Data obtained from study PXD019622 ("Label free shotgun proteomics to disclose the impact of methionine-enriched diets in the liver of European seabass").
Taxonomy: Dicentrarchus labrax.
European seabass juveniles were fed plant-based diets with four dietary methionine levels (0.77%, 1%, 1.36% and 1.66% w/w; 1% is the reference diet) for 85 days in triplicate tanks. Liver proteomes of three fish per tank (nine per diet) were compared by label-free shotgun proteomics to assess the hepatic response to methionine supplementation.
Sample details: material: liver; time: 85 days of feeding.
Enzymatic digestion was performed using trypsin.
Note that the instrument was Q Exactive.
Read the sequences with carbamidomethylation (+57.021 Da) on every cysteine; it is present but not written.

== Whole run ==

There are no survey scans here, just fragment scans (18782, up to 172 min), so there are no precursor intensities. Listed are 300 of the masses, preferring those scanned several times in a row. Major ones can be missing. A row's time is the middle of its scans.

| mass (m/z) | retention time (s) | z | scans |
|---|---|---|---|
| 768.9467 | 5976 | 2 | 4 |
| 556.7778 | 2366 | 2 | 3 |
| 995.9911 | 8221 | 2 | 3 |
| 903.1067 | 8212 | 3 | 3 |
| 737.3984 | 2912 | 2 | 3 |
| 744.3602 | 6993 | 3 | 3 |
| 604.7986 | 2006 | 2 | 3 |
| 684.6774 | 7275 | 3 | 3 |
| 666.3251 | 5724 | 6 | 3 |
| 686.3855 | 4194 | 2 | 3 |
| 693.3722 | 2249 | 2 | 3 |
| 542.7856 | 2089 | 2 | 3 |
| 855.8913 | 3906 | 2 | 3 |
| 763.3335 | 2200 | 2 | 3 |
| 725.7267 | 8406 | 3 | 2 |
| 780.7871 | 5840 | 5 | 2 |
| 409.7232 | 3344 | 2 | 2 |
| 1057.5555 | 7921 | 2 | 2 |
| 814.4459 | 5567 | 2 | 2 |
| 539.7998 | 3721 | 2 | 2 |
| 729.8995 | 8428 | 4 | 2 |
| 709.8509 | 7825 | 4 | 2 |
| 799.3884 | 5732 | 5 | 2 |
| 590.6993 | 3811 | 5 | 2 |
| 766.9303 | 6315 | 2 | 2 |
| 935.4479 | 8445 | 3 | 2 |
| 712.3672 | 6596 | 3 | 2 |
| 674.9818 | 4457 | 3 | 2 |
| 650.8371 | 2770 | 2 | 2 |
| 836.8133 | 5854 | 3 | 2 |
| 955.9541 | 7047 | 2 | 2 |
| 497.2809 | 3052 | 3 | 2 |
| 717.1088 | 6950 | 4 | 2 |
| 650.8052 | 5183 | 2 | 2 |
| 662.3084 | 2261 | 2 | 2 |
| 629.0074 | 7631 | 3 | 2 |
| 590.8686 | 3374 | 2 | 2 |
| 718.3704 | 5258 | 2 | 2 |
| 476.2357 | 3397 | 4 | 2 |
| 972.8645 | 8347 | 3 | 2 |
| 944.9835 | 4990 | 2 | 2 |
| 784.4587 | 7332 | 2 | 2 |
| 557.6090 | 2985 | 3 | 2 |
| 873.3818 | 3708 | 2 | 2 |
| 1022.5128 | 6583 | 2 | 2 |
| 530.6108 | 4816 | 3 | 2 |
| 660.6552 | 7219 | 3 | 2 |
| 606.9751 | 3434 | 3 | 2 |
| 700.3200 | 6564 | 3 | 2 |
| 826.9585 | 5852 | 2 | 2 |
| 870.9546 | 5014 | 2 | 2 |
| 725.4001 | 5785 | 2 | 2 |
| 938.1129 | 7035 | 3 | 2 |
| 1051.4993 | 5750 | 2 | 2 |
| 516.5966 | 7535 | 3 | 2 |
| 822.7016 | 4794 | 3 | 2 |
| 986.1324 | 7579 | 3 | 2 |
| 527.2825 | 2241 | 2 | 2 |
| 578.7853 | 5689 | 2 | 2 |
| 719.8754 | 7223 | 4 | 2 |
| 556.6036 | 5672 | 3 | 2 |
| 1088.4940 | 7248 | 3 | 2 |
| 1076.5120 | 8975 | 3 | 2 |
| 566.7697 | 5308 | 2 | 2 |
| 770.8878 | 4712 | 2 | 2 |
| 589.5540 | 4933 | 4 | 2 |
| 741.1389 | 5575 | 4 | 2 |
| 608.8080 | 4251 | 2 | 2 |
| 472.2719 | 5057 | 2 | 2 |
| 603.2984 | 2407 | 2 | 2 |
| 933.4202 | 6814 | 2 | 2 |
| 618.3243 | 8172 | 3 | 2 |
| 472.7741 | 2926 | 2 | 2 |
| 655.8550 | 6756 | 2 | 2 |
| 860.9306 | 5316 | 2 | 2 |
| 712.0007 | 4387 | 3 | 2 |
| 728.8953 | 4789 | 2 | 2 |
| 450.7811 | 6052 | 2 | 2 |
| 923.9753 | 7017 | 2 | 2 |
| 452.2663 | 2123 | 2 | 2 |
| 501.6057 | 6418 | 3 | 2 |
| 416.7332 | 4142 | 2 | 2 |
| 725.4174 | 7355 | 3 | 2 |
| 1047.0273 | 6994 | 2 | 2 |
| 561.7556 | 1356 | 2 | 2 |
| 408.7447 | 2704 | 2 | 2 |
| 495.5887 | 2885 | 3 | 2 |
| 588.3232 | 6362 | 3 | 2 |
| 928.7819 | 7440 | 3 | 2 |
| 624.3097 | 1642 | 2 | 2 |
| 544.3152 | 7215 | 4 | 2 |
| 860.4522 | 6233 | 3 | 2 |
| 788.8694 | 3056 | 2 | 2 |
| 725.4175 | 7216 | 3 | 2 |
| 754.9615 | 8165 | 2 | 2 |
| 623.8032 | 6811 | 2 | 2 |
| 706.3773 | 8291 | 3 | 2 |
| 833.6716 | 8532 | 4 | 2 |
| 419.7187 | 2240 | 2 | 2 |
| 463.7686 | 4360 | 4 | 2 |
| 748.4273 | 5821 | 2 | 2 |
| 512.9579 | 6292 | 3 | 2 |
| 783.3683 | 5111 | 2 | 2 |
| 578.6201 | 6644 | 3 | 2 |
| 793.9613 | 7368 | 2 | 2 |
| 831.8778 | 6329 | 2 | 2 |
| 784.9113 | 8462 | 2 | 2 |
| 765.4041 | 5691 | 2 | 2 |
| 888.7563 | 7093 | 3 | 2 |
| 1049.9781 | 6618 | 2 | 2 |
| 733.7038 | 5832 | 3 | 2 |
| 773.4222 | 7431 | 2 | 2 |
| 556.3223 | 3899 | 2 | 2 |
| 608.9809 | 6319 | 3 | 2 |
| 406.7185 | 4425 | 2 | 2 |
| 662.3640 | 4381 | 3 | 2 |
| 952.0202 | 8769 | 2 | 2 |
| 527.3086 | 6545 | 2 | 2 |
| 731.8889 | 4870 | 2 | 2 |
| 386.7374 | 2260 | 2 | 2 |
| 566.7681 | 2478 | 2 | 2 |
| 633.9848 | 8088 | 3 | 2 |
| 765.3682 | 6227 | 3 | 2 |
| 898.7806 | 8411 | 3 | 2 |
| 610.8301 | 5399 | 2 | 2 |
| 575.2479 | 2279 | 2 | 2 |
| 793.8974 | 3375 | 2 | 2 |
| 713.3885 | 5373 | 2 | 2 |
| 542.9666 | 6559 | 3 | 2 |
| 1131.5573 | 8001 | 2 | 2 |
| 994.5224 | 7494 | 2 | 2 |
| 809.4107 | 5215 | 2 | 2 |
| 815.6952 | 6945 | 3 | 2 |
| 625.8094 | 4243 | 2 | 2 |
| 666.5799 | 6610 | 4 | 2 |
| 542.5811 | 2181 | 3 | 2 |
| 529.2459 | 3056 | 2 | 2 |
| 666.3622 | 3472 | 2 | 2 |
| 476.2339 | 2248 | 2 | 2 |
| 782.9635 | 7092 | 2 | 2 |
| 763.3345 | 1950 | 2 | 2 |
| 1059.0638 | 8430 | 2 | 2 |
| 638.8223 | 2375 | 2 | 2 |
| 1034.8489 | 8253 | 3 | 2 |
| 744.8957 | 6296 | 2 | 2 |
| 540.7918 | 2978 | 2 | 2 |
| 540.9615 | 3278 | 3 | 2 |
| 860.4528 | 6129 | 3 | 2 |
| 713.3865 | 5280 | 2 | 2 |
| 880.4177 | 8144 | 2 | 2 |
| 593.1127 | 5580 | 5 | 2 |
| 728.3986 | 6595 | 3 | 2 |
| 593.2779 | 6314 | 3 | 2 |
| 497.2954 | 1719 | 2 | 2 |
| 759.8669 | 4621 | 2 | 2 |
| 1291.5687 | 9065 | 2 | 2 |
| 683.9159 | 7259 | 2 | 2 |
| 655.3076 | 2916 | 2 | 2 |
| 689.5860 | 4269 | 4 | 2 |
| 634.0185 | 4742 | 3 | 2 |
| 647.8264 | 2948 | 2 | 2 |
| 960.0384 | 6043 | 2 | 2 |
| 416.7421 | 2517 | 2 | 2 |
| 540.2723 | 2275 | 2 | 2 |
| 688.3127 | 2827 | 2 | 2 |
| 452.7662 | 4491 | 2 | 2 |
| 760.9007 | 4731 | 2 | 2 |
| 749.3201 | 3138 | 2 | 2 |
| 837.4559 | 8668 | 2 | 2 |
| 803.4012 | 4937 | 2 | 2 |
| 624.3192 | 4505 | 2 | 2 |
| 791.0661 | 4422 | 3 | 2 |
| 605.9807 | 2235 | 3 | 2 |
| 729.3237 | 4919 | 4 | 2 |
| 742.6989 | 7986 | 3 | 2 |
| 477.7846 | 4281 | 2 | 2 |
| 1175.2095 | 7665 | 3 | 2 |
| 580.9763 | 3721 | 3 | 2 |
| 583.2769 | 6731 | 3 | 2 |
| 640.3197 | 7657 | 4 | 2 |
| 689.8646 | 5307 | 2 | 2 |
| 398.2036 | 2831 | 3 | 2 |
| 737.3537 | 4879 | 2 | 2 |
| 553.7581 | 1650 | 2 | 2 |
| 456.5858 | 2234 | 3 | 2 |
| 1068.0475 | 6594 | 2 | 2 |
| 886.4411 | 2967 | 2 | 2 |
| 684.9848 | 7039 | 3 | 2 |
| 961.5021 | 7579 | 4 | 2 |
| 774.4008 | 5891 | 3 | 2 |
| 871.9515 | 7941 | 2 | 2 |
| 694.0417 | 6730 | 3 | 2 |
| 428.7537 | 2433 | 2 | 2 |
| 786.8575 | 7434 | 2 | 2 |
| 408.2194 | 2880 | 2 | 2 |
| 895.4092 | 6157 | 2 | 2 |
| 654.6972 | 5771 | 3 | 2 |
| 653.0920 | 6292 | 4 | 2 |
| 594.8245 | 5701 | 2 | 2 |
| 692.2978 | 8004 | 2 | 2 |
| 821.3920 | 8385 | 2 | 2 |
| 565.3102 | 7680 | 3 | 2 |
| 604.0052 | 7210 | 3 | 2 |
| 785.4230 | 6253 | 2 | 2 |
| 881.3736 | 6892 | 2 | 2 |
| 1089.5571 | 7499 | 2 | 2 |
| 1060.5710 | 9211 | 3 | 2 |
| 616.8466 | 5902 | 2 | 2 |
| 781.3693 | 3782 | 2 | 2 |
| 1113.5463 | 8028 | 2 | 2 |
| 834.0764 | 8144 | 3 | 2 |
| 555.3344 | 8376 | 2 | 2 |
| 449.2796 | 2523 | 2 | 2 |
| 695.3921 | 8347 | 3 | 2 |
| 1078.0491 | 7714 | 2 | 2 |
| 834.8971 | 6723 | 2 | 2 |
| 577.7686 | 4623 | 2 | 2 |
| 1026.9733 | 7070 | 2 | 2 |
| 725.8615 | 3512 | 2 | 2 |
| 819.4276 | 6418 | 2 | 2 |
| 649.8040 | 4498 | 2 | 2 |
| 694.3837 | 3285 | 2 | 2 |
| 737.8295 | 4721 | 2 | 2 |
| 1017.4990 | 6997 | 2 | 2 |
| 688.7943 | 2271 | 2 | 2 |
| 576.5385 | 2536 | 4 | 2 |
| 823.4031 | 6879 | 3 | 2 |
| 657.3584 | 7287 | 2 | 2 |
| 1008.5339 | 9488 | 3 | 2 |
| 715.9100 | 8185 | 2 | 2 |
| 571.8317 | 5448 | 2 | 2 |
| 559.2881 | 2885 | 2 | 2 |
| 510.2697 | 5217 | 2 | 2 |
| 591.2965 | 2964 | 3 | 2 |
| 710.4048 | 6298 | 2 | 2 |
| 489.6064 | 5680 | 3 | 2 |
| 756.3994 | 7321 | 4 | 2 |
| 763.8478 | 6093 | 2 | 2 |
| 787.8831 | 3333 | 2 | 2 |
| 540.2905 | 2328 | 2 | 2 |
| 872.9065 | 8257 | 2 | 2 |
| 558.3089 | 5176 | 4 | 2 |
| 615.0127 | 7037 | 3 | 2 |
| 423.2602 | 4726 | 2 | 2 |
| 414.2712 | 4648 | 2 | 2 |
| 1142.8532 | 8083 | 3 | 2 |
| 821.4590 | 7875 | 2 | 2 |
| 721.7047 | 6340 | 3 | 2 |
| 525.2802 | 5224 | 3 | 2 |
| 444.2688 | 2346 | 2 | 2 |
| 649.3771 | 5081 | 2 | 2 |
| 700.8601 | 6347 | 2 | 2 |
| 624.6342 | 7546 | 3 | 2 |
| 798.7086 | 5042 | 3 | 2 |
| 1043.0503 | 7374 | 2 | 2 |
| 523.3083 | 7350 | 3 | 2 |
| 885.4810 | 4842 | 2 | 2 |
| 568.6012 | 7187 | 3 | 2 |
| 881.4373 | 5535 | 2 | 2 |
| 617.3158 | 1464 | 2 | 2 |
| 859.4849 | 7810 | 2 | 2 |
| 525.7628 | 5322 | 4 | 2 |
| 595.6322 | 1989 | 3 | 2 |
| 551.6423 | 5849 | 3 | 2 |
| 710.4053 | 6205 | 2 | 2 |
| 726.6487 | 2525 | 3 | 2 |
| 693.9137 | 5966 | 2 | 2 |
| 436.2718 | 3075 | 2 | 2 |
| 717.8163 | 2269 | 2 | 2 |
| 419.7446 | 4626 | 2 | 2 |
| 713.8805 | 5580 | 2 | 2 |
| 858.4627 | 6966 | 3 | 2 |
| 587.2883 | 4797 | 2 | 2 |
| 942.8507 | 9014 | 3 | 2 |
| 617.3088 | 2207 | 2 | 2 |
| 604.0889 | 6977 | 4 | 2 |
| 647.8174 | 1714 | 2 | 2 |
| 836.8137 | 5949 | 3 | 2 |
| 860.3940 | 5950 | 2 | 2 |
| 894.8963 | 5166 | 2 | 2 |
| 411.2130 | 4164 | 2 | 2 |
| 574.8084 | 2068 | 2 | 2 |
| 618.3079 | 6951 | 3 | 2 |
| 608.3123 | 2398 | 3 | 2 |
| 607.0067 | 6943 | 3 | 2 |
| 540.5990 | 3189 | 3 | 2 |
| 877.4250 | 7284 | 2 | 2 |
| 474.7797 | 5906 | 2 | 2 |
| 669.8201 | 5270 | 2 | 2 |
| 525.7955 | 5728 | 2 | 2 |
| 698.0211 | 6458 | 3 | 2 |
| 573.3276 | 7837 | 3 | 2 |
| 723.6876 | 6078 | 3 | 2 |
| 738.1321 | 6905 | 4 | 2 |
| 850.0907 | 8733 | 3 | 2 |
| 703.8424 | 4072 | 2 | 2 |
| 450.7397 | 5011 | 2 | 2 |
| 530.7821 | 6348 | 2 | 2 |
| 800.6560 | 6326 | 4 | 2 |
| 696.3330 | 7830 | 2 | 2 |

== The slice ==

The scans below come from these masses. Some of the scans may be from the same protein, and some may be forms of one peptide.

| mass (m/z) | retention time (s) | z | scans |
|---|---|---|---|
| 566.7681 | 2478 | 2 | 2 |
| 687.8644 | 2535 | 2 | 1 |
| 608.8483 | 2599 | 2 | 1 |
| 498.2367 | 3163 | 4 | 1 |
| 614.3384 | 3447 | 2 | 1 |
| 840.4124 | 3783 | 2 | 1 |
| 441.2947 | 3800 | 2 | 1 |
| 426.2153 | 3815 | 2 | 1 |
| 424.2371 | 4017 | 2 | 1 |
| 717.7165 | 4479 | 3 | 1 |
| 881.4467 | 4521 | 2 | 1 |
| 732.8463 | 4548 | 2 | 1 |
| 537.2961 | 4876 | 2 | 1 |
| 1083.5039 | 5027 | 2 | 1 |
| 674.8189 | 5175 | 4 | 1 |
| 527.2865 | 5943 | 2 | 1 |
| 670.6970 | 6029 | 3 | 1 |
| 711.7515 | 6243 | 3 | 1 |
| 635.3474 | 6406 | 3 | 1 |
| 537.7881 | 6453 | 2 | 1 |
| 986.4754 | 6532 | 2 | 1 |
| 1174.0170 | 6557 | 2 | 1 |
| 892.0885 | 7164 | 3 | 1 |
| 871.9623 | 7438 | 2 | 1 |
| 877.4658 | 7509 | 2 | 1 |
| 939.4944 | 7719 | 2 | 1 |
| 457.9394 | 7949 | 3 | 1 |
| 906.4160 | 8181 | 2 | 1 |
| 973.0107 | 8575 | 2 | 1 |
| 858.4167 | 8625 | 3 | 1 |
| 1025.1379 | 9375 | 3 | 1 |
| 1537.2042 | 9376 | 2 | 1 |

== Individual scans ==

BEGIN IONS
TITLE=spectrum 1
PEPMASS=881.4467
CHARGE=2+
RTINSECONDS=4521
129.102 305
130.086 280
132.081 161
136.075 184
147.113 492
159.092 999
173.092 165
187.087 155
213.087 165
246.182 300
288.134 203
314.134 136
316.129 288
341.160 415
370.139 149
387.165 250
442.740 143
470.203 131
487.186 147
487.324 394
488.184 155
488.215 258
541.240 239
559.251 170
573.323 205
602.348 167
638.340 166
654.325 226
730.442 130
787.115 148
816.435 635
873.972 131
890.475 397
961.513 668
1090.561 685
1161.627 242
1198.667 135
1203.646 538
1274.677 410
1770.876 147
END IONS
Proposed peptides:
1. ATWEALEACKDAGLVK (confidence 0.99)
Annotation:
147.113,y1
246.182,y2
487.324,y5
602.348,y6
730.442,y7
890.475,y8
961.513,y9
1090.561,y10
1203.646,y11
1274.677,y12
173.092,b2
488.215,b4
559.251,b5
129.102,y1-H2O
130.086,y1-NH3
341.160,b3-H2O
470.203,b4-H2O
541.240,b5-H2O
654.325,b6-H2O
288.134,internal TW
316.129,internal WE
387.165,internal WEA
159.092,imm(W)

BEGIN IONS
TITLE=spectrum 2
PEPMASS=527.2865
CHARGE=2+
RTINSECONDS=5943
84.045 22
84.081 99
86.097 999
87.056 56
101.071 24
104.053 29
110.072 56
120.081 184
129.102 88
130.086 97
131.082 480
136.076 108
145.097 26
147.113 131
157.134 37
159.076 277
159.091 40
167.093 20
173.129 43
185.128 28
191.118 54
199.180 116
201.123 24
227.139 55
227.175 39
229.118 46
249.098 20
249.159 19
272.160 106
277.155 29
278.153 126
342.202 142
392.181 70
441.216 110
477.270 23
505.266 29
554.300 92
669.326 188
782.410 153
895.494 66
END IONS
Proposed peptides:
1. SALLDLYMK (confidence 0.99)
Annotation:
147.113,y1
278.153,y2
441.216,y3
554.300,y4
669.326,y5
782.410,y6
895.494,y7
159.076,b2
272.160,b3
129.102,y1-H2O
130.086,y1-NH3
131.082,a2
157.134,internal AL-CO
185.128,internal AL
199.180,internal LL-CO
201.123,internal LD-CO
227.175,internal LL
229.118,internal LD
249.159,internal LY-CO
277.155,internal LY
342.202,internal LLD
392.181,internal DLY
505.266,internal LDLY
84.081,imm(K-NH3)
86.097,imm(L/I)
104.053,imm(M)
136.076,imm(Y)

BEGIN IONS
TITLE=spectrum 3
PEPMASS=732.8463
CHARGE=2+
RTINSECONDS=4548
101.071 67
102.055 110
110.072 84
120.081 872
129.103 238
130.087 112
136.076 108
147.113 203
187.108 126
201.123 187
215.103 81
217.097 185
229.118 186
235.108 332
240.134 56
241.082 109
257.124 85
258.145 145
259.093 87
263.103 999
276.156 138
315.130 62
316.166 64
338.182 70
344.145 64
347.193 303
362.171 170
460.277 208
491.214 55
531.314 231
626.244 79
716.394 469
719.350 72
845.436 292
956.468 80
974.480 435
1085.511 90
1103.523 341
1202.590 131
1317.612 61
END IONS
Proposed peptides:
1. FDVEEEGQALAEK (confidence 0.99)
Annotation:
147.113,y1
276.156,y2
347.193,y3
460.277,y4
531.314,y5
716.394,y7
845.436,y8
974.480,y9
1103.523,y10
1202.590,y11
1317.612,y12
263.103,b2
362.171,b3
491.214,b4
129.103,y1-H2O
130.087,y1-NH3
258.145,y2-H2O
956.468,y9-H2O
1085.511,y10-H2O
235.108,a2
187.108,internal DV-CO
201.123,internal VE-CO
215.103,internal DV
229.118,internal VE
241.082,internal EE-H2O
257.124,internal GQA
259.093,internal EE
315.130,internal EGQ
344.145,internal DVE
101.071,imm(Q)
102.055,imm(E)
120.081,imm(F)

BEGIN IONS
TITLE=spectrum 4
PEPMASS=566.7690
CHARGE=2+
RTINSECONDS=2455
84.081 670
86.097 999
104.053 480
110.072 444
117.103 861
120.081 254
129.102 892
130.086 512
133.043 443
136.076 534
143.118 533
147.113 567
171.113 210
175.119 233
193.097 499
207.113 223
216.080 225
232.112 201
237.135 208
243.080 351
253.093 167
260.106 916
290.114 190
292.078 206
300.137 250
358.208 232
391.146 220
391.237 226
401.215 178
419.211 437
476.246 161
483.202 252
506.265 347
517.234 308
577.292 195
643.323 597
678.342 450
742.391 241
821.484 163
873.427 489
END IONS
Proposed peptides:
1. VCMVHDMLK (confidence 0.99)
Annotation:
147.113,y1
391.237,y3
506.265,y4
643.323,y5
742.391,y6
873.427,y7
517.234,y8++
260.106,b2
391.146,b3
129.102,y1-H2O
130.086,y1-NH3
232.112,a2
237.135,internal VH
253.093,internal HD
292.078,internal CM
483.202,internal MVHD
84.081,imm(K-NH3)
86.097,imm(L/I)
104.053,imm(M)
110.072,imm(H)
133.043,imm(C(cam))

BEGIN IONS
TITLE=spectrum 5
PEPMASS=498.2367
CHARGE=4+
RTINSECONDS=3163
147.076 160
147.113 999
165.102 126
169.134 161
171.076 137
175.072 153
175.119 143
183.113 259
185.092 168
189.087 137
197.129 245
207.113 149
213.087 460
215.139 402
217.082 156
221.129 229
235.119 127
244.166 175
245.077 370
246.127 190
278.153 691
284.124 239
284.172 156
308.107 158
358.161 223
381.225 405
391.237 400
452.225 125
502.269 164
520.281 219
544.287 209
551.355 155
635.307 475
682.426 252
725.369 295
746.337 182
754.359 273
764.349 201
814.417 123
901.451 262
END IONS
Proposed peptides:
1. NSLHEKFPDASEDELMK (confidence 0.90)
Annotation:
147.113,y1
278.153,y2
391.237,y3
520.281,y4
635.307,y5
764.349,y6
452.225,b4
502.269,y4-H2O
746.337,y6-H2O
284.124,internal PDA
358.161,internal DEL

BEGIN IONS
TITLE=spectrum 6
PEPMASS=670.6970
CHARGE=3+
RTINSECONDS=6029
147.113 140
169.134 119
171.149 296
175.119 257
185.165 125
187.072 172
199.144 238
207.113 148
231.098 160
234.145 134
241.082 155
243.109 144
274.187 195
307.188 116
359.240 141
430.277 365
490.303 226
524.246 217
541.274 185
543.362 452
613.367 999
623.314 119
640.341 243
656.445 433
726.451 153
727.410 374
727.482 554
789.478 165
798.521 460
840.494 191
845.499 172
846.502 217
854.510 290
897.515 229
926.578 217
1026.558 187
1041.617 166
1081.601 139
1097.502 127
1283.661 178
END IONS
Proposed peptides:
1. QVNQAVSNQDQAALLAALR (confidence 0.99)
Annotation:
175.119,y1
359.240,y3
430.277,y4
543.362,y5
656.445,y6
727.482,y7
798.521,y8
926.578,y9
541.274,b5
640.341,b6
524.246,b5-NH3
623.314,b6-NH3

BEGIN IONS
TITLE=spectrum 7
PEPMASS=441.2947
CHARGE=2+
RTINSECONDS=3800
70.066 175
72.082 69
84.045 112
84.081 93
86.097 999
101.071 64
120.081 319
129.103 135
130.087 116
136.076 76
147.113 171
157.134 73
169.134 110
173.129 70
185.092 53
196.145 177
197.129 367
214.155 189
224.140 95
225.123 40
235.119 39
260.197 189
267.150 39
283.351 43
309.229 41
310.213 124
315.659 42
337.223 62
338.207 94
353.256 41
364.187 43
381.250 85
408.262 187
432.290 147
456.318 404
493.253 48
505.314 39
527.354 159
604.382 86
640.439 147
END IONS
Proposed peptides:
1. QLLAPVIK (confidence 0.99)
Annotation:
147.113,y1
260.197,y2
456.318,y4
527.354,y5
640.439,y6
129.103,y1-H2O
130.087,y1-NH3
224.140,b2-H2O
225.123,b2-NH3
337.223,b3-H2O
338.207,b3-NH3
408.262,b4-H2O
505.314,b5-H2O
604.382,b6-H2O
101.071,a1
214.155,a2
432.290,prec-H2O++
169.134,internal PV-CO
197.129,internal PV
310.213,internal PVI
381.250,internal LAPV
70.066,imm(P)
72.082,imm(V)
84.045,imm(Q-NH3)
84.081,imm(K-NH3)
86.097,imm(L/I)

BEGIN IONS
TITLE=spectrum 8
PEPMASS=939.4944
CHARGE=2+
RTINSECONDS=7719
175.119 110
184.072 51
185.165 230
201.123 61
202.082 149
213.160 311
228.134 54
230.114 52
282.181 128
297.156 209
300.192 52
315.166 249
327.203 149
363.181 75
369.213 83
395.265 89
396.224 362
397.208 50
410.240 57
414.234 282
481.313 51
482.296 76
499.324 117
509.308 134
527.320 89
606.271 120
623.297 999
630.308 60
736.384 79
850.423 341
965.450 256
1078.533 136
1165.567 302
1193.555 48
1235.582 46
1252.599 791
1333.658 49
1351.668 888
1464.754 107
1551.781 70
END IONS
Proposed peptides:
1. VLNSIVSSLDNIPYGMR (confidence 0.99)
Annotation:
175.119,y1
363.181,y3
623.297,y5
736.384,y6
850.423,y7
965.450,y8
1078.533,y9
1165.567,y10
1252.599,y11
1351.668,y12
1464.754,y13
1551.781,y14
213.160,b2
327.203,b3
414.234,b4
527.320,b5
606.271,y5-NH3
1235.582,y11-NH3
1333.658,y12-H2O
396.224,b4-H2O
397.208,b4-NH3
509.308,b5-H2O
185.165,a2
499.324,a5
184.072,internal NS-H2O
201.123,internal SI
202.082,internal NS
228.134,internal LN
282.181,internal SIV-H2O
297.156,internal LNS-H2O
300.192,internal SIV
315.166,internal LNS

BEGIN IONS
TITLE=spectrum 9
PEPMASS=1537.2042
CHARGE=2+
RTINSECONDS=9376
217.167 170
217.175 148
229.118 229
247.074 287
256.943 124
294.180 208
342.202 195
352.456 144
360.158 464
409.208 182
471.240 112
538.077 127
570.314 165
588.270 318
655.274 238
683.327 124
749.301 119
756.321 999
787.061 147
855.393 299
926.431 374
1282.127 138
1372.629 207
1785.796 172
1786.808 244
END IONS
Proposed peptides:
1. MDLIDLEDETIDAEVMNSLAVTMDDFK (confidence 0.90)
Annotation:
294.180,y2
409.208,y3
655.274,y5
756.321,y6
855.393,y7
926.431,y8
1785.796,y16
247.074,b2
360.158,b3
588.270,b5
229.118,internal DL
342.202,internal DLI
1786.808,y16 M+1

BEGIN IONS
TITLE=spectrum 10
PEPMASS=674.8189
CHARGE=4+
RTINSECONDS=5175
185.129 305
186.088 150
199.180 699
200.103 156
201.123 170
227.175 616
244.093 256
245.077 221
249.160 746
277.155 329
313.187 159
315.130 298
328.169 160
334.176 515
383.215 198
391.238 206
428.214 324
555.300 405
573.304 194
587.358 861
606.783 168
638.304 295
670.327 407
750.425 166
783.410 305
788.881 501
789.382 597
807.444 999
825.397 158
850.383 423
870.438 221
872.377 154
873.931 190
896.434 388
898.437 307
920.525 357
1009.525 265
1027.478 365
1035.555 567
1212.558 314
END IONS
Proposed peptides:
1. LLKPECELDEAWGQEDLDTAAHR (confidence 0.90)
Annotation:
383.215,y3
555.300,y5
670.327,y6
783.410,y7
898.437,y8
1027.478,y9
1212.558,y11
606.783,y11++
227.175,b2
870.438,b7
199.180,a2
315.130,internal GQE
Further peaks fit a co-eluting peptide: IAQDIGYPVMIK (2+, m/z 674.37): b2 185.129, b3 313.187, y3 391.238, b4 428.214, y5 587.358, y6 750.425, y7 807.444, y8 920.525, y9 1035.555

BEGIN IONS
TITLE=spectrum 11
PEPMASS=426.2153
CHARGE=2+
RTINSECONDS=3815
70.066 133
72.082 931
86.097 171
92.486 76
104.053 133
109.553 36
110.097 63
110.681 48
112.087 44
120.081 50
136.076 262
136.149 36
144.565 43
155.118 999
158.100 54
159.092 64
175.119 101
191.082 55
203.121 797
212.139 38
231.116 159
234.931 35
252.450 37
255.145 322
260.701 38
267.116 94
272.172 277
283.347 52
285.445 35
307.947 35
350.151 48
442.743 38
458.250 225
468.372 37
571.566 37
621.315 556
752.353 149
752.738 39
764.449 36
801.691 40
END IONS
Proposed peptides:
1. MVGFGANR (confidence 0.50)
Annotation:
175.119,y1
621.315,y6
231.116,b2
203.121,a2
72.082,imm(V)
104.053,imm(M)
112.087,imm(R-NH3)
120.081,imm(F)

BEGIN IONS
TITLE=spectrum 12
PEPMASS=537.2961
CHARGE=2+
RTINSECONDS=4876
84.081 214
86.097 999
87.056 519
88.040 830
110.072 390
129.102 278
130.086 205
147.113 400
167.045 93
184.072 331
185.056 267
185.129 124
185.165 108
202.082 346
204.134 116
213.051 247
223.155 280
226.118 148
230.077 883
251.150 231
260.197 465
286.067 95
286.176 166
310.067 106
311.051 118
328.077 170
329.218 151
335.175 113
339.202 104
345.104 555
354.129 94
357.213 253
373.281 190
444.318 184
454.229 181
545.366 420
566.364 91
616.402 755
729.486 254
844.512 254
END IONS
Proposed peptides:
1. NDDLATAILK (confidence 0.99)
Annotation:
147.113,y1
260.197,y2
373.281,y3
444.318,y4
545.366,y5
616.402,y6
729.486,y7
844.512,y8
230.077,b2
345.104,b3
129.102,y1-H2O
130.086,y1-NH3
213.051,b2-NH3
328.077,b3-NH3
87.056,a1
202.082,a2
185.129,internal LA
286.176,internal LAT
357.213,internal LATA
84.081,imm(K-NH3)
86.097,imm(L/I)
88.040,imm(D)

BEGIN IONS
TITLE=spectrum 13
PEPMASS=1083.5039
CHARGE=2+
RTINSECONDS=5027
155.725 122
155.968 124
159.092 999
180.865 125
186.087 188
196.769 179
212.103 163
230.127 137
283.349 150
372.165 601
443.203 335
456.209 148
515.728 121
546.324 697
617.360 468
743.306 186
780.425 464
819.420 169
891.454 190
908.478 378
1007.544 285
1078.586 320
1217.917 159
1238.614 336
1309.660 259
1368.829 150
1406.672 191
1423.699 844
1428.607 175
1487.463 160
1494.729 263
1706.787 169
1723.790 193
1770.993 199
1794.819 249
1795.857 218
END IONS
Proposed peptides:
1. NAWADNANACAVQYAGTGALK (confidence 0.99)
Annotation:
546.324,y6
617.360,y7
780.425,y8
908.478,y9
1007.544,y10
1078.586,y11
1238.614,y12
1309.660,y13
1423.699,y14
1494.729,y15
1723.790,y17
1794.819,y18
186.087,b2
372.165,b3
443.203,b4
743.306,b7
891.454,y9-NH3
1406.672,y14-NH3
1706.787,y17-NH3
159.092,imm(W)

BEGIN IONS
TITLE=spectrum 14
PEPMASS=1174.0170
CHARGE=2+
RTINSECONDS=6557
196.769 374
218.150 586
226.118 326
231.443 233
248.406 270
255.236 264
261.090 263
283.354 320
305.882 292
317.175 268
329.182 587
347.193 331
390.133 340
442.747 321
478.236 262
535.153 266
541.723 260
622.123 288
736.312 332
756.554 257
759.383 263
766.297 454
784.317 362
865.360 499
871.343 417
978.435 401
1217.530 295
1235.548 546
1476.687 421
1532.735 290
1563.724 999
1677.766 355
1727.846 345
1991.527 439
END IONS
Proposed peptides:
1. (-17.03)-QAEDDKNSLQEQLEEEMEAK (confidence 0.99)
Annotation:
218.150,y2
347.193,y3
478.236,y4
736.312,y6
865.360,y7
1235.548,y10
1476.687,y12
1563.724,y13
1677.766,y14
784.317,b7
871.343,b8
329.182,y3-H2O
1217.530,y10-H2O
766.297,b7-H2O
261.090,internal EM
390.133,internal EEM

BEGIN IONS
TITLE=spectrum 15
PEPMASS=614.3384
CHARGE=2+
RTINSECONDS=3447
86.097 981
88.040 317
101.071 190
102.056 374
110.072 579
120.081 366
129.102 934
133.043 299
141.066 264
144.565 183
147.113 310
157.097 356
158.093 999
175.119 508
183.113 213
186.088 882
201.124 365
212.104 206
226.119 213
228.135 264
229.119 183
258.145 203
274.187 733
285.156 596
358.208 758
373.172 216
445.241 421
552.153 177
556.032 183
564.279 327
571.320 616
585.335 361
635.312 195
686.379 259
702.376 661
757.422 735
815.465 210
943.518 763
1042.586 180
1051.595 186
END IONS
Proposed peptides:
1. NAVGALSGLSPNK (confidence 0.99)
Annotation:
147.113,y1
358.208,y3
445.241,y4
702.376,y7
815.465,y8
943.518,y10
1042.586,y11
186.088,b2
285.156,b3
129.102,y1-H2O
158.093,a2
157.097,internal VG
183.113,internal LS-H2O
201.124,internal LS
212.104,internal PN
228.135,internal AVG
258.145,internal LSG
86.097,imm(L/I)

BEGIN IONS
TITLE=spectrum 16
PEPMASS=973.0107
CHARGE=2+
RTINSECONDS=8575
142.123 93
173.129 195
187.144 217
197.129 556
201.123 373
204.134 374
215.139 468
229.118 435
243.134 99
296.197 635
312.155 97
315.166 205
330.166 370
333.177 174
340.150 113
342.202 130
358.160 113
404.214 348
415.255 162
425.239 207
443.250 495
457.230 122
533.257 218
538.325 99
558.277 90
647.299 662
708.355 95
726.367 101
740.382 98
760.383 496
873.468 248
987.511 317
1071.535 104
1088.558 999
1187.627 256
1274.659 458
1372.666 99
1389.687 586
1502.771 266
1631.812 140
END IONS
Proposed peptides:
1. ITVELDSVTNLLNEAEGK (confidence 0.99)
Annotation:
204.134,y2
333.177,y3
404.214,y4
533.257,y5
647.299,y6
760.383,y7
873.468,y8
987.511,y9
1088.558,y10
1187.627,y11
1274.659,y12
1389.687,y13
1502.771,y14
1631.812,y15
215.139,b2
443.250,b4
315.166,y3-H2O
1071.535,y10-NH3
1372.666,y13-NH3
197.129,b2-H2O
296.197,b3-H2O
425.239,b4-H2O
538.325,b5-H2O
740.382,b7-H2O
187.144,a2
415.255,a4
173.129,internal TV-CO
201.123,internal TV
229.118,internal VE
243.134,internal EL
312.155,internal TVE-H2O
330.166,internal TVE
340.150,internal ELD-H2O
342.202,internal VEL
358.160,internal ELD
457.230,internal VELD

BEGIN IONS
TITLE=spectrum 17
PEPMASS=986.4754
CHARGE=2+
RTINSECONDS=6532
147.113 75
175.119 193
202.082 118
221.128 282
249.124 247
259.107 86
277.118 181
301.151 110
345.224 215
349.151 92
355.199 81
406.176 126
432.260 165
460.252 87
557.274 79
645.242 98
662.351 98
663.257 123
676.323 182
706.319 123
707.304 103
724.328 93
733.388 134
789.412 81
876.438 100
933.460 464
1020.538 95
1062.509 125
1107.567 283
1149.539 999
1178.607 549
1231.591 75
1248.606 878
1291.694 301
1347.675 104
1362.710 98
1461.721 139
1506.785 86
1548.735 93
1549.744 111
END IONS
Proposed peptides:
1. EFFSNVVSEGSLSEDAVR (confidence 0.90)
Annotation:
175.119,y1
345.224,y3
460.252,y4
676.323,y6
789.412,y7
876.438,y8
933.460,y9
1062.509,y10
1149.539,y11
1248.606,y12
1347.675,y13
1461.721,y14
1548.735,y15
277.118,b2
724.328,b6
1231.591,y12-NH3
259.107,b2-H2O
406.176,b3-H2O
706.319,b6-H2O
707.304,b6-NH3
249.124,a2
202.082,internal SN
301.151,internal SNV
349.151,internal FSN
1549.744,y15 M+1

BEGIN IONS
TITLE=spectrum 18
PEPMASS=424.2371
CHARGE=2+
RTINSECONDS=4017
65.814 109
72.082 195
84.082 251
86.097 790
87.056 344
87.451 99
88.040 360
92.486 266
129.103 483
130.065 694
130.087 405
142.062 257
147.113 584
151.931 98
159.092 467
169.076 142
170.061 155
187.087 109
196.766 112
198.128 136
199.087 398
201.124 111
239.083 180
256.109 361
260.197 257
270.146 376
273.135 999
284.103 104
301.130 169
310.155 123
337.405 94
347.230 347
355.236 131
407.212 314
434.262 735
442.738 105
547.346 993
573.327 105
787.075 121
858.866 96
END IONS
Proposed peptides:
1. NWISSLK (confidence 0.99)
Annotation:
147.113,y1
260.197,y2
347.230,y3
434.262,y4
547.346,y5
301.130,b2
129.103,y1-H2O
130.087,y1-NH3
284.103,b2-NH3
87.056,a1
273.135,a2
201.124,internal IS
84.082,imm(K-NH3)
86.097,imm(L/I)
159.092,imm(W)

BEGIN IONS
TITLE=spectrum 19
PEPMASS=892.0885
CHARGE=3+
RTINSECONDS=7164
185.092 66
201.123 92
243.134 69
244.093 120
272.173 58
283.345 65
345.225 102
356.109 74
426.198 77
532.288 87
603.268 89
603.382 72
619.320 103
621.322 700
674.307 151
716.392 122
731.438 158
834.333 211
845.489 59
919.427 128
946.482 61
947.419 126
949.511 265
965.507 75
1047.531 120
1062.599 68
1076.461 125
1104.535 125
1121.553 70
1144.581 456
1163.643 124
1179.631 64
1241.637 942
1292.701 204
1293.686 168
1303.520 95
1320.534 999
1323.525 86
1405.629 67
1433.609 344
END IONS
Proposed peptides:
1. RWMEACLEEDLPPTTELEEGLR (confidence 0.98)
Annotation:
345.225,y3
716.392,y6
946.482,y8
1047.531,y9
1144.581,y10
1241.637,y11
621.322,y11++
603.268,b4
674.307,b5
834.333,b6
947.419,b7
1076.461,b8
1320.534,b10
1433.609,b11
1303.520,b10-NH3
919.427,a7
1405.629,a11
243.134,internal LE

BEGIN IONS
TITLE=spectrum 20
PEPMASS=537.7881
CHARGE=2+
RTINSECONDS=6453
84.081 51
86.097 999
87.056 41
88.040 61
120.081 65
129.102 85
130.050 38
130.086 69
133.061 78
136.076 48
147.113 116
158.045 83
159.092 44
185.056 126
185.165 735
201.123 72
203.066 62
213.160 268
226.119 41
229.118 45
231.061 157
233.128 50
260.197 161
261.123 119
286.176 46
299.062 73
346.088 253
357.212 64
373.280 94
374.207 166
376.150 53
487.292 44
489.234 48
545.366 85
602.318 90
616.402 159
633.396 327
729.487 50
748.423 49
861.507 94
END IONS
Against scan 12, this peptide measures about 0.98 Da heavier. The peaks in common include scan 12's y1, y2, y3, y5, y6 and y7. Moved by the same mass: scan 12's b2 to 231.061, b3 to 346.088.
Proposed peptides:
1. N(+0.98)DDLATAILK (confidence 0.98)
Annotation:
147.113,y1
260.197,y2
373.280,y3
545.366,y5
616.402,y6
729.487,y7
231.061,b2
346.088,b3
129.102,y1-H2O
130.086,y1-NH3
88.040,a1
203.066,a2
201.123,internal DL-CO
229.118,internal DL
286.176,internal LAT
357.212,internal LATA
84.081,imm(K-NH3)
86.097,imm(L/I)

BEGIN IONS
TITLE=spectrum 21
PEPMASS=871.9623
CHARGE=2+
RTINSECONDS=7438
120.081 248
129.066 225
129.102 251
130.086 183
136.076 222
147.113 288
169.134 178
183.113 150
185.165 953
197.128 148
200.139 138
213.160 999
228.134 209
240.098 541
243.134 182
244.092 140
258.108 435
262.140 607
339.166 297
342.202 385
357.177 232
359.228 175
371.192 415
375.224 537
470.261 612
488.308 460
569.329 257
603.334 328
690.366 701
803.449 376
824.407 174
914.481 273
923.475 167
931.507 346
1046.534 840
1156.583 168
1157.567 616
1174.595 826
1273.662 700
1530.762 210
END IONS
Proposed peptides:
1. VLEQVQDQLSDILDK (confidence 0.99)
Annotation:
147.113,y1
262.140,y2
375.224,y3
488.308,y4
603.334,y5
690.366,y6
803.449,y7
931.507,y8
1046.534,y9
1174.595,y10
1273.662,y11
1530.762,y13
213.160,b2
342.202,b3
470.261,b4
569.329,b5
129.102,y1-H2O
130.086,y1-NH3
914.481,y8-NH3
1156.583,y10-H2O
1157.567,y10-NH3
185.165,a2
200.139,internal QV-CO
228.134,internal QV
240.098,internal EQ-H2O
243.134,internal LE
244.092,internal QD
258.108,internal EQ
339.166,internal EQV-H2O
357.177,internal EQV
371.192,internal LEQ

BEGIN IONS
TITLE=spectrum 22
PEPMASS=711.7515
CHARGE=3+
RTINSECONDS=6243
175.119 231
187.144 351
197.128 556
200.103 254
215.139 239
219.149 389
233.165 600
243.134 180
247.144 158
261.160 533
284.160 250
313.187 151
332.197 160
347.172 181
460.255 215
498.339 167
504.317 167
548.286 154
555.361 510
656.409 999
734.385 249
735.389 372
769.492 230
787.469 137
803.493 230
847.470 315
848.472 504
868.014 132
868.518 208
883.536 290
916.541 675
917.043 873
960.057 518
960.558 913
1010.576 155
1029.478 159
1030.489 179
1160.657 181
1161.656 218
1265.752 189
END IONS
Proposed peptides:
1. LTSPEALRPSVVNITGPLIR (confidence 0.99)
Annotation:
175.119,y1
498.339,y4
555.361,y5
656.409,y6
769.492,y7
883.536,y8
1265.752,y12
803.493,y15++
868.014,y16++
916.541,y17++
960.057,y18++
1010.576,y19++
215.139,b2
197.128,b2-H2O
284.160,b3-H2O
187.144,a2
313.187,internal VVN
868.518,y16++ M+1
917.043,y17++ M+1
Further peaks fit a co-eluting peptide: IFAQIISVCVAAK (2+, m/z 710.40): b2 261.160, b3 332.197, b4 460.255, y5 548.286, y7 734.385, y8 847.470, y9 960.558

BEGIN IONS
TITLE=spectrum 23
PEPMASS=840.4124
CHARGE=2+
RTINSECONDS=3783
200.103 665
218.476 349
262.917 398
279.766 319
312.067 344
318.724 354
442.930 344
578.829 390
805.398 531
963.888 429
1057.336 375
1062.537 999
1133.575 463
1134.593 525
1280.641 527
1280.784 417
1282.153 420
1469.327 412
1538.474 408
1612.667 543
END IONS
Proposed peptides:
1. AQAEFATGVMSNQAVR (confidence 0.90)
Annotation:
805.398,y7
1062.537,y10
1133.575,y11
1280.641,y12
200.103,b2

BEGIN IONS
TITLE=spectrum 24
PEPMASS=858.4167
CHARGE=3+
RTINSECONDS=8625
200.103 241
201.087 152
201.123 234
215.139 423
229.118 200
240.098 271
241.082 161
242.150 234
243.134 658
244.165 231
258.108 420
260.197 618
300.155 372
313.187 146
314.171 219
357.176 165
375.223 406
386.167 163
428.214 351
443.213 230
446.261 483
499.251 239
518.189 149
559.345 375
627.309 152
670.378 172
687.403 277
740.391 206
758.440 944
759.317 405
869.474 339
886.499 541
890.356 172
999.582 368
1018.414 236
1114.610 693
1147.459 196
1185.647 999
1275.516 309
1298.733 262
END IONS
Proposed peptides:
1. LEAESNDMQEQIADLQAQIADLK (confidence 0.99)
Annotation:
260.197,y2
375.223,y3
446.261,y4
559.345,y5
687.403,y6
758.440,y7
886.499,y8
999.582,y9
1114.610,y10
1185.647,y11
1298.733,y12
243.134,b2
314.171,b3
443.213,b4
759.317,b7
890.356,b8
1018.414,b9
1147.459,b10
1275.516,b11
670.378,y6-NH3
869.474,y8-NH3
215.139,a2
200.103,internal QA
201.087,internal EA
201.123,internal DL-CO
229.118,internal DL
240.098,internal QE-H2O
242.150,internal QI
258.108,internal QE
300.155,internal IAD
313.187,internal QIA
357.176,internal DLQ
386.167,internal QEQ
428.214,internal QIAD
499.251,internal QEQI

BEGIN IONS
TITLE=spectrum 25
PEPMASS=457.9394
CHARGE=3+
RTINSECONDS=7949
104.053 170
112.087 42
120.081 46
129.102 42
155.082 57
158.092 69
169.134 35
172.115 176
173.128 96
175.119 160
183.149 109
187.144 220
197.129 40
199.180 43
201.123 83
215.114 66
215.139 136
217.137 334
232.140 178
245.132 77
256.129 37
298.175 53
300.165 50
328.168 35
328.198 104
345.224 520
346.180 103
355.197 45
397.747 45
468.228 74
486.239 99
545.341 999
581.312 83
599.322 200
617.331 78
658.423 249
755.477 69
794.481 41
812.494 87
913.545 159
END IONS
Proposed peptides:
1. MLTLTGPLSIIGR (confidence 0.99)
Annotation:
175.119,y1
232.140,y2
345.224,y3
545.341,y5
658.423,y6
755.477,y7
812.494,y8
913.545,y9
245.132,b2
346.180,b3
617.331,b6
158.092,y1-NH3
215.114,y2-NH3
328.198,y3-NH3
794.481,y8-H2O
397.747,y8-H2O++
328.168,b3-H2O
599.322,b6-H2O
217.137,a2
155.082,internal GP
173.128,internal LS-CO
187.144,internal LT-CO
197.129,internal LT-H2O
201.123,internal LS
215.139,internal LT
256.129,internal TGP
298.175,internal PLS
355.197,internal GPLS
104.053,imm(M)
112.087,imm(R-NH3)

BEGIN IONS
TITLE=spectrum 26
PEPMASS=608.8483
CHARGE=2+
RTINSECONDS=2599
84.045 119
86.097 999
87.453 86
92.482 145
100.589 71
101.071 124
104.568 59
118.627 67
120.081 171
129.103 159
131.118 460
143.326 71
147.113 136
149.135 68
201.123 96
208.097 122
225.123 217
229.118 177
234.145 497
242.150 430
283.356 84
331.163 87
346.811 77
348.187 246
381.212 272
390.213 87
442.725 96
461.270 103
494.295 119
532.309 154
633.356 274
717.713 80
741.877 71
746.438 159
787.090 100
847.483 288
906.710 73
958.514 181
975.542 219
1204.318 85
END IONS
Proposed peptides:
1. LQQTLTALNSK (confidence 0.99)
Annotation:
147.113,y1
234.145,y2
348.187,y3
461.270,y4
532.309,y5
633.356,y6
746.438,y7
847.483,y8
975.542,y9
242.150,b2
129.103,y1-H2O
331.163,y3-NH3
958.514,y9-NH3
225.123,b2-NH3
84.045,imm(Q-NH3)
86.097,imm(L/I)
101.071,imm(Q)

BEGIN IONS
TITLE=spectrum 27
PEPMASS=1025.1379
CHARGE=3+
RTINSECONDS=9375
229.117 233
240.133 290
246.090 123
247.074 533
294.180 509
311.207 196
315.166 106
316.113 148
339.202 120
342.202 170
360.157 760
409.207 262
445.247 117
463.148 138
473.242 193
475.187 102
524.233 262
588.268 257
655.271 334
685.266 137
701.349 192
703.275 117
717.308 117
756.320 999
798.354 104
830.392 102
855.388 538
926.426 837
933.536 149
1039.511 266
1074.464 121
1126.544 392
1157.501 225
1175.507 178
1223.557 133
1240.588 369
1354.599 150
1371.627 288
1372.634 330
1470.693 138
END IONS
The same neutral mass as scan 9, at another charge and at about the same time. Shared peaks include scan 9's b3, b5, y2, y3, y5, y6, y7 and y8.
Proposed peptides:
1. MDLIDLEDETIDAEVMNSLAVTMDDFK (confidence 0.99)
Annotation:
294.180,y2
409.207,y3
524.233,y4
655.271,y5
756.320,y6
855.388,y7
926.426,y8
1039.511,y9
1126.544,y10
1240.588,y11
1371.627,y12
1470.693,y13
247.074,b2
360.157,b3
473.242,b4
588.268,b5
701.349,b6
830.392,b7
1074.464,b9
1175.507,b10
1223.557,y11-NH3
1354.599,y12-NH3
1157.501,b10-H2O
445.247,a4
229.117,internal DL
246.090,internal MN
315.166,internal NSL
316.113,internal DAE
342.202,internal DLI
463.148,internal TMDD
1372.634,y12 M+1

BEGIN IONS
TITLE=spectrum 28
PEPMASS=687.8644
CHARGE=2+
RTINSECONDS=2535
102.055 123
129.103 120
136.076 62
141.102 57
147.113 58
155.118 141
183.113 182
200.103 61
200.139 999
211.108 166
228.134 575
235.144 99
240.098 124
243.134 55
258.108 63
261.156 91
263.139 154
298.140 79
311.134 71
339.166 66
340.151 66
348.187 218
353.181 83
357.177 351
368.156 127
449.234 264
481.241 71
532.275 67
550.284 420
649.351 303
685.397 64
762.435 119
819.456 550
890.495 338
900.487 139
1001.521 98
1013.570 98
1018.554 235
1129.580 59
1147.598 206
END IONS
Proposed peptides:
1. NLEQAGLVTTSNK (confidence 0.99)
Annotation:
147.113,y1
261.156,y2
348.187,y3
449.234,y4
550.284,y5
649.351,y6
762.435,y7
819.456,y8
890.495,y9
1018.554,y10
1147.598,y11
228.134,b2
357.177,b3
129.103,y1-H2O
532.275,y5-H2O
1001.521,y10-NH3
1129.580,y11-H2O
211.108,b2-NH3
339.166,b3-H2O
340.151,b3-NH3
200.139,a2
200.103,internal QA
240.098,internal EQ-H2O
243.134,internal LE
258.108,internal EQ
102.055,imm(E)

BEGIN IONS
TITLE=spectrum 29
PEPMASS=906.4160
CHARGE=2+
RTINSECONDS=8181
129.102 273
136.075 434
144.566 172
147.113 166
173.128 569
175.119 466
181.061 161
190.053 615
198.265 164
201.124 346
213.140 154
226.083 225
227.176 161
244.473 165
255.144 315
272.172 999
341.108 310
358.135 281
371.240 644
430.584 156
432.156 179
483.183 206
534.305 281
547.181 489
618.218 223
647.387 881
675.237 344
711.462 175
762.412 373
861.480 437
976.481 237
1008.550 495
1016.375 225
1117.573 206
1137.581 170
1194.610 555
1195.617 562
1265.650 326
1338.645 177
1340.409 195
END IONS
Proposed peptides: not identified

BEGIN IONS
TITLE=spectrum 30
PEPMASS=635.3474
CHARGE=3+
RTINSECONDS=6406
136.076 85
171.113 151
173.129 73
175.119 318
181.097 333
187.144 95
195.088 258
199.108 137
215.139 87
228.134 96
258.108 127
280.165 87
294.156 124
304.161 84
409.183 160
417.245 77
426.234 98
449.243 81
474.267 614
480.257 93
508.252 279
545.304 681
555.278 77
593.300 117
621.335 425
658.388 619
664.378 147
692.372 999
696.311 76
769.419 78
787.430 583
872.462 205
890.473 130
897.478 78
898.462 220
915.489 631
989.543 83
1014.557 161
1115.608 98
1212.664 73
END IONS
Proposed peptides:
1. GHVDVLAPTVQELAGLER (confidence 0.99)
Annotation:
175.119,y1
304.161,y2
417.245,y3
474.267,y4
545.304,y5
658.388,y6
787.430,y7
915.489,y8
1014.557,y9
1115.608,y10
1212.664,y11
195.088,b2
294.156,b3
409.183,b4
508.252,b5
621.335,b6
692.372,b7
890.473,b9
989.543,b10
769.419,y7-H2O
897.478,y8-H2O
898.462,y8-NH3
449.243,y8-H2O++
872.462,b9-H2O
480.257,a5
664.378,a7
171.113,internal GL
181.097,internal PT-H2O
199.108,internal PT
228.134,internal VQ
258.108,internal QE
426.234,internal PTVQ
555.278,internal PTVQE

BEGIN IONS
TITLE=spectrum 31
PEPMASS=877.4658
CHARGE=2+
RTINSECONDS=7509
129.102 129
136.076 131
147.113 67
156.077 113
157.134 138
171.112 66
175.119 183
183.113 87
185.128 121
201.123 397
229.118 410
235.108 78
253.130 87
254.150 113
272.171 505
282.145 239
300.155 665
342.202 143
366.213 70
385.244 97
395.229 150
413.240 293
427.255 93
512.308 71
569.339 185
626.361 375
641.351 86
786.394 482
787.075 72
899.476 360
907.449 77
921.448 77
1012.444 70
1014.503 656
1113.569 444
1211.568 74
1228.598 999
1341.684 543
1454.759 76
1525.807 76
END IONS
Proposed peptides:
1. EVALLDVDICGPSIPR (confidence 0.99)
Annotation:
175.119,y1
272.171,y2
569.339,y5
626.361,y6
786.394,y7
899.476,y8
1014.503,y9
1113.569,y10
1228.598,y11
1341.684,y12
1454.759,y13
1525.807,y14
229.118,b2
300.155,b3
413.240,b4
641.351,b6
1211.568,y11-NH3
282.145,b3-H2O
395.229,b4-H2O
201.123,a2
385.244,a4
157.134,internal AL-CO
171.112,internal VA
185.128,internal AL
342.202,internal LLD

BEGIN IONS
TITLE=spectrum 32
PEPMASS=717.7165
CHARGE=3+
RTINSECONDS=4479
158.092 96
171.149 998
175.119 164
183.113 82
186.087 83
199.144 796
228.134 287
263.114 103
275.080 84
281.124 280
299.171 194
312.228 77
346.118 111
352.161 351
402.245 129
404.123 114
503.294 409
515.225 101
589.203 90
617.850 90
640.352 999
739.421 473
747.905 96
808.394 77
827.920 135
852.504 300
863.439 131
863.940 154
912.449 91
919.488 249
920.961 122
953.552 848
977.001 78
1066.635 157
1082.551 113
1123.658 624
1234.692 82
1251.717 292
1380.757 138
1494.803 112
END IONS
Proposed peptides:
1. VVINACNEQGITLVHTNLR (confidence 0.99)
Annotation:
175.119,y1
402.245,y3
503.294,y4
640.352,y5
739.421,y6
852.504,y7
953.552,y8
1066.635,y9
1123.658,y10
1251.717,y11
1380.757,y12
1494.803,y13
747.905,y13++
827.920,y14++
863.439,y15++
977.001,y17++
199.144,b2
312.228,b3
158.092,y1-NH3
1234.692,y11-NH3
617.850,y11-NH3++
171.149,a2
186.087,internal NA
228.134,internal IN
275.080,internal CN
299.171,internal INA
346.118,internal NAC
404.123,internal CNE
863.940,y15++ M+1

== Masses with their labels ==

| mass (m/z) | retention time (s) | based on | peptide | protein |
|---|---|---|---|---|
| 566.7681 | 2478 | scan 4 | VCMVHDMLK | atic |
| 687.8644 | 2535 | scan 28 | NLEQAGLVTTSNK | iqgap2 |
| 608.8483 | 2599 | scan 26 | LQQTLTALNSK | iqgap2 |
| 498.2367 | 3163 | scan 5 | NSLHEKFPDASEDELMK | iqgap2 |
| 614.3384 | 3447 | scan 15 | NAVGALSGLSPNK | gcn1 |
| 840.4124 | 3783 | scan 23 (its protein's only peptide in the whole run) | AQAEFATGVMSNQAVR | scamp3 (rests on one peptide) |
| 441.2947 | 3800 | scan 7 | QLLAPVIK | iqgap2 |
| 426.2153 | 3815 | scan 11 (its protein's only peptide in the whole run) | MVGFGANR (uncertain) | golm2, if the peptide is right (rests on one peptide) |
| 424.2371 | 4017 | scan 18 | NWISSLK | atic |
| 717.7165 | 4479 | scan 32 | VVINACNEQGITLVHTNLR | atic |
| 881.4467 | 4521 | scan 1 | ATWEALEACKDAGLVK | NADP-dependent oxidoreductase domain-containing protein (A0A8C4FD51) |
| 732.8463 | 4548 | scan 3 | FDVEEEGQALAEK | gcn1 |
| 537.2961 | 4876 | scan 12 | NDDLATAILK | vcp |
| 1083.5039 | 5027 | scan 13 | NAWADNANACAVQYAGTGALK | sacm1la |
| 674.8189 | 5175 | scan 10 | LLKPECELDEAWGQEDLDTAAHR | gcn1 |
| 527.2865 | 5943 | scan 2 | SALLDLYMK | gcn1 |
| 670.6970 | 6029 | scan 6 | QVNQAVSNQDQAALLAALR | iqgap2 |
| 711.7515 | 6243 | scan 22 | LTSPEALRPSVVNITGPLIR | gcn1 |
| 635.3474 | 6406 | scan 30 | GHVDVLAPTVQELAGLER | ddx1 |
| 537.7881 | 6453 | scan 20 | N(+0.98)DDLATAILK | vcp |
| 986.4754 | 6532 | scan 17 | EFFSNVVSEGSLSEDAVR | atic |
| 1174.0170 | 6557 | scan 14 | (-17.03)-QAEDDKNSLQEQLEEEMEAK | myh11a |
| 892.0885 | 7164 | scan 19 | RWMEACLEEDLPPTTELEEGLR | iqgap2 |
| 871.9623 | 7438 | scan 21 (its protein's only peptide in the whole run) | VLEQVQDQLSDILDK | SOAT2 (rests on one peptide) |
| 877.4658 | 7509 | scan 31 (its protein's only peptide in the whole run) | EVALLDVDICGPSIPR | NUBP1 (rests on one peptide) |
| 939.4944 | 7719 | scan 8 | VLNSIVSSLDNIPYGMR | iqgap2 |
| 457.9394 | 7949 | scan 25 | MLTLTGPLSIIGR | sod1 |
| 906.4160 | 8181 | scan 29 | unassigned | - |
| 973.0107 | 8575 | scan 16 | ITVELDSVTNLLNEAEGK | myh11a |
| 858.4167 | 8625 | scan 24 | LEAESNDMQEQIADLQAQIADLK | myh11a |
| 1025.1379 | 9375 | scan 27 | MDLIDLEDETIDAEVMNSLAVTMDDFK | vcp |
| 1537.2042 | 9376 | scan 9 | MDLIDLEDETIDAEVMNSLAVTMDDFK | vcp |

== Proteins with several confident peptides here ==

- Scans 2, 3, 10, 15 and 22: 5 peptides of GCN1 activator of EIF2AK4 (gcn1, A0A8C4H883). These scans cover residues 221-229, 725-737, 927-949, 1133-1145 and 2291-2310 of its 2671 residues.
- Scans 4, 17, 18 and 32: 4 peptides of Bifunctional purine biosynthesis protein ATIC (atic, A0A8C4HXH0). These scans cover residues 286-294, 398-415, 525-531 and 569-587 of its 591 residues.
- Scans 5, 6, 7, 8, 19, 26 and 28: 7 peptides of IQ motif containing GTPase activating protein 2 (iqgap2, A0A8C4IQQ0). These scans cover residues 49-70, 309-327, 1077-1084, 1152-1168, 1176-1192, 1470-1482 and 1511-1521 of its 1664 residues.
- Scans 9, 12, 20 and 27: 2 peptides of Transitional endoplasmic reticulum ATPase (vcp, A0A8C4HW56). These scans cover residues 22-31 and 440-466 of its 819 residues.
- Scans 14, 16 and 24: 3 peptides of Myosin heavy chain 11 (myh11a, A0A8C4HPL7). These scans cover residues 1067-1089, 1292-1309 and 1347-1366 of its 1943 residues.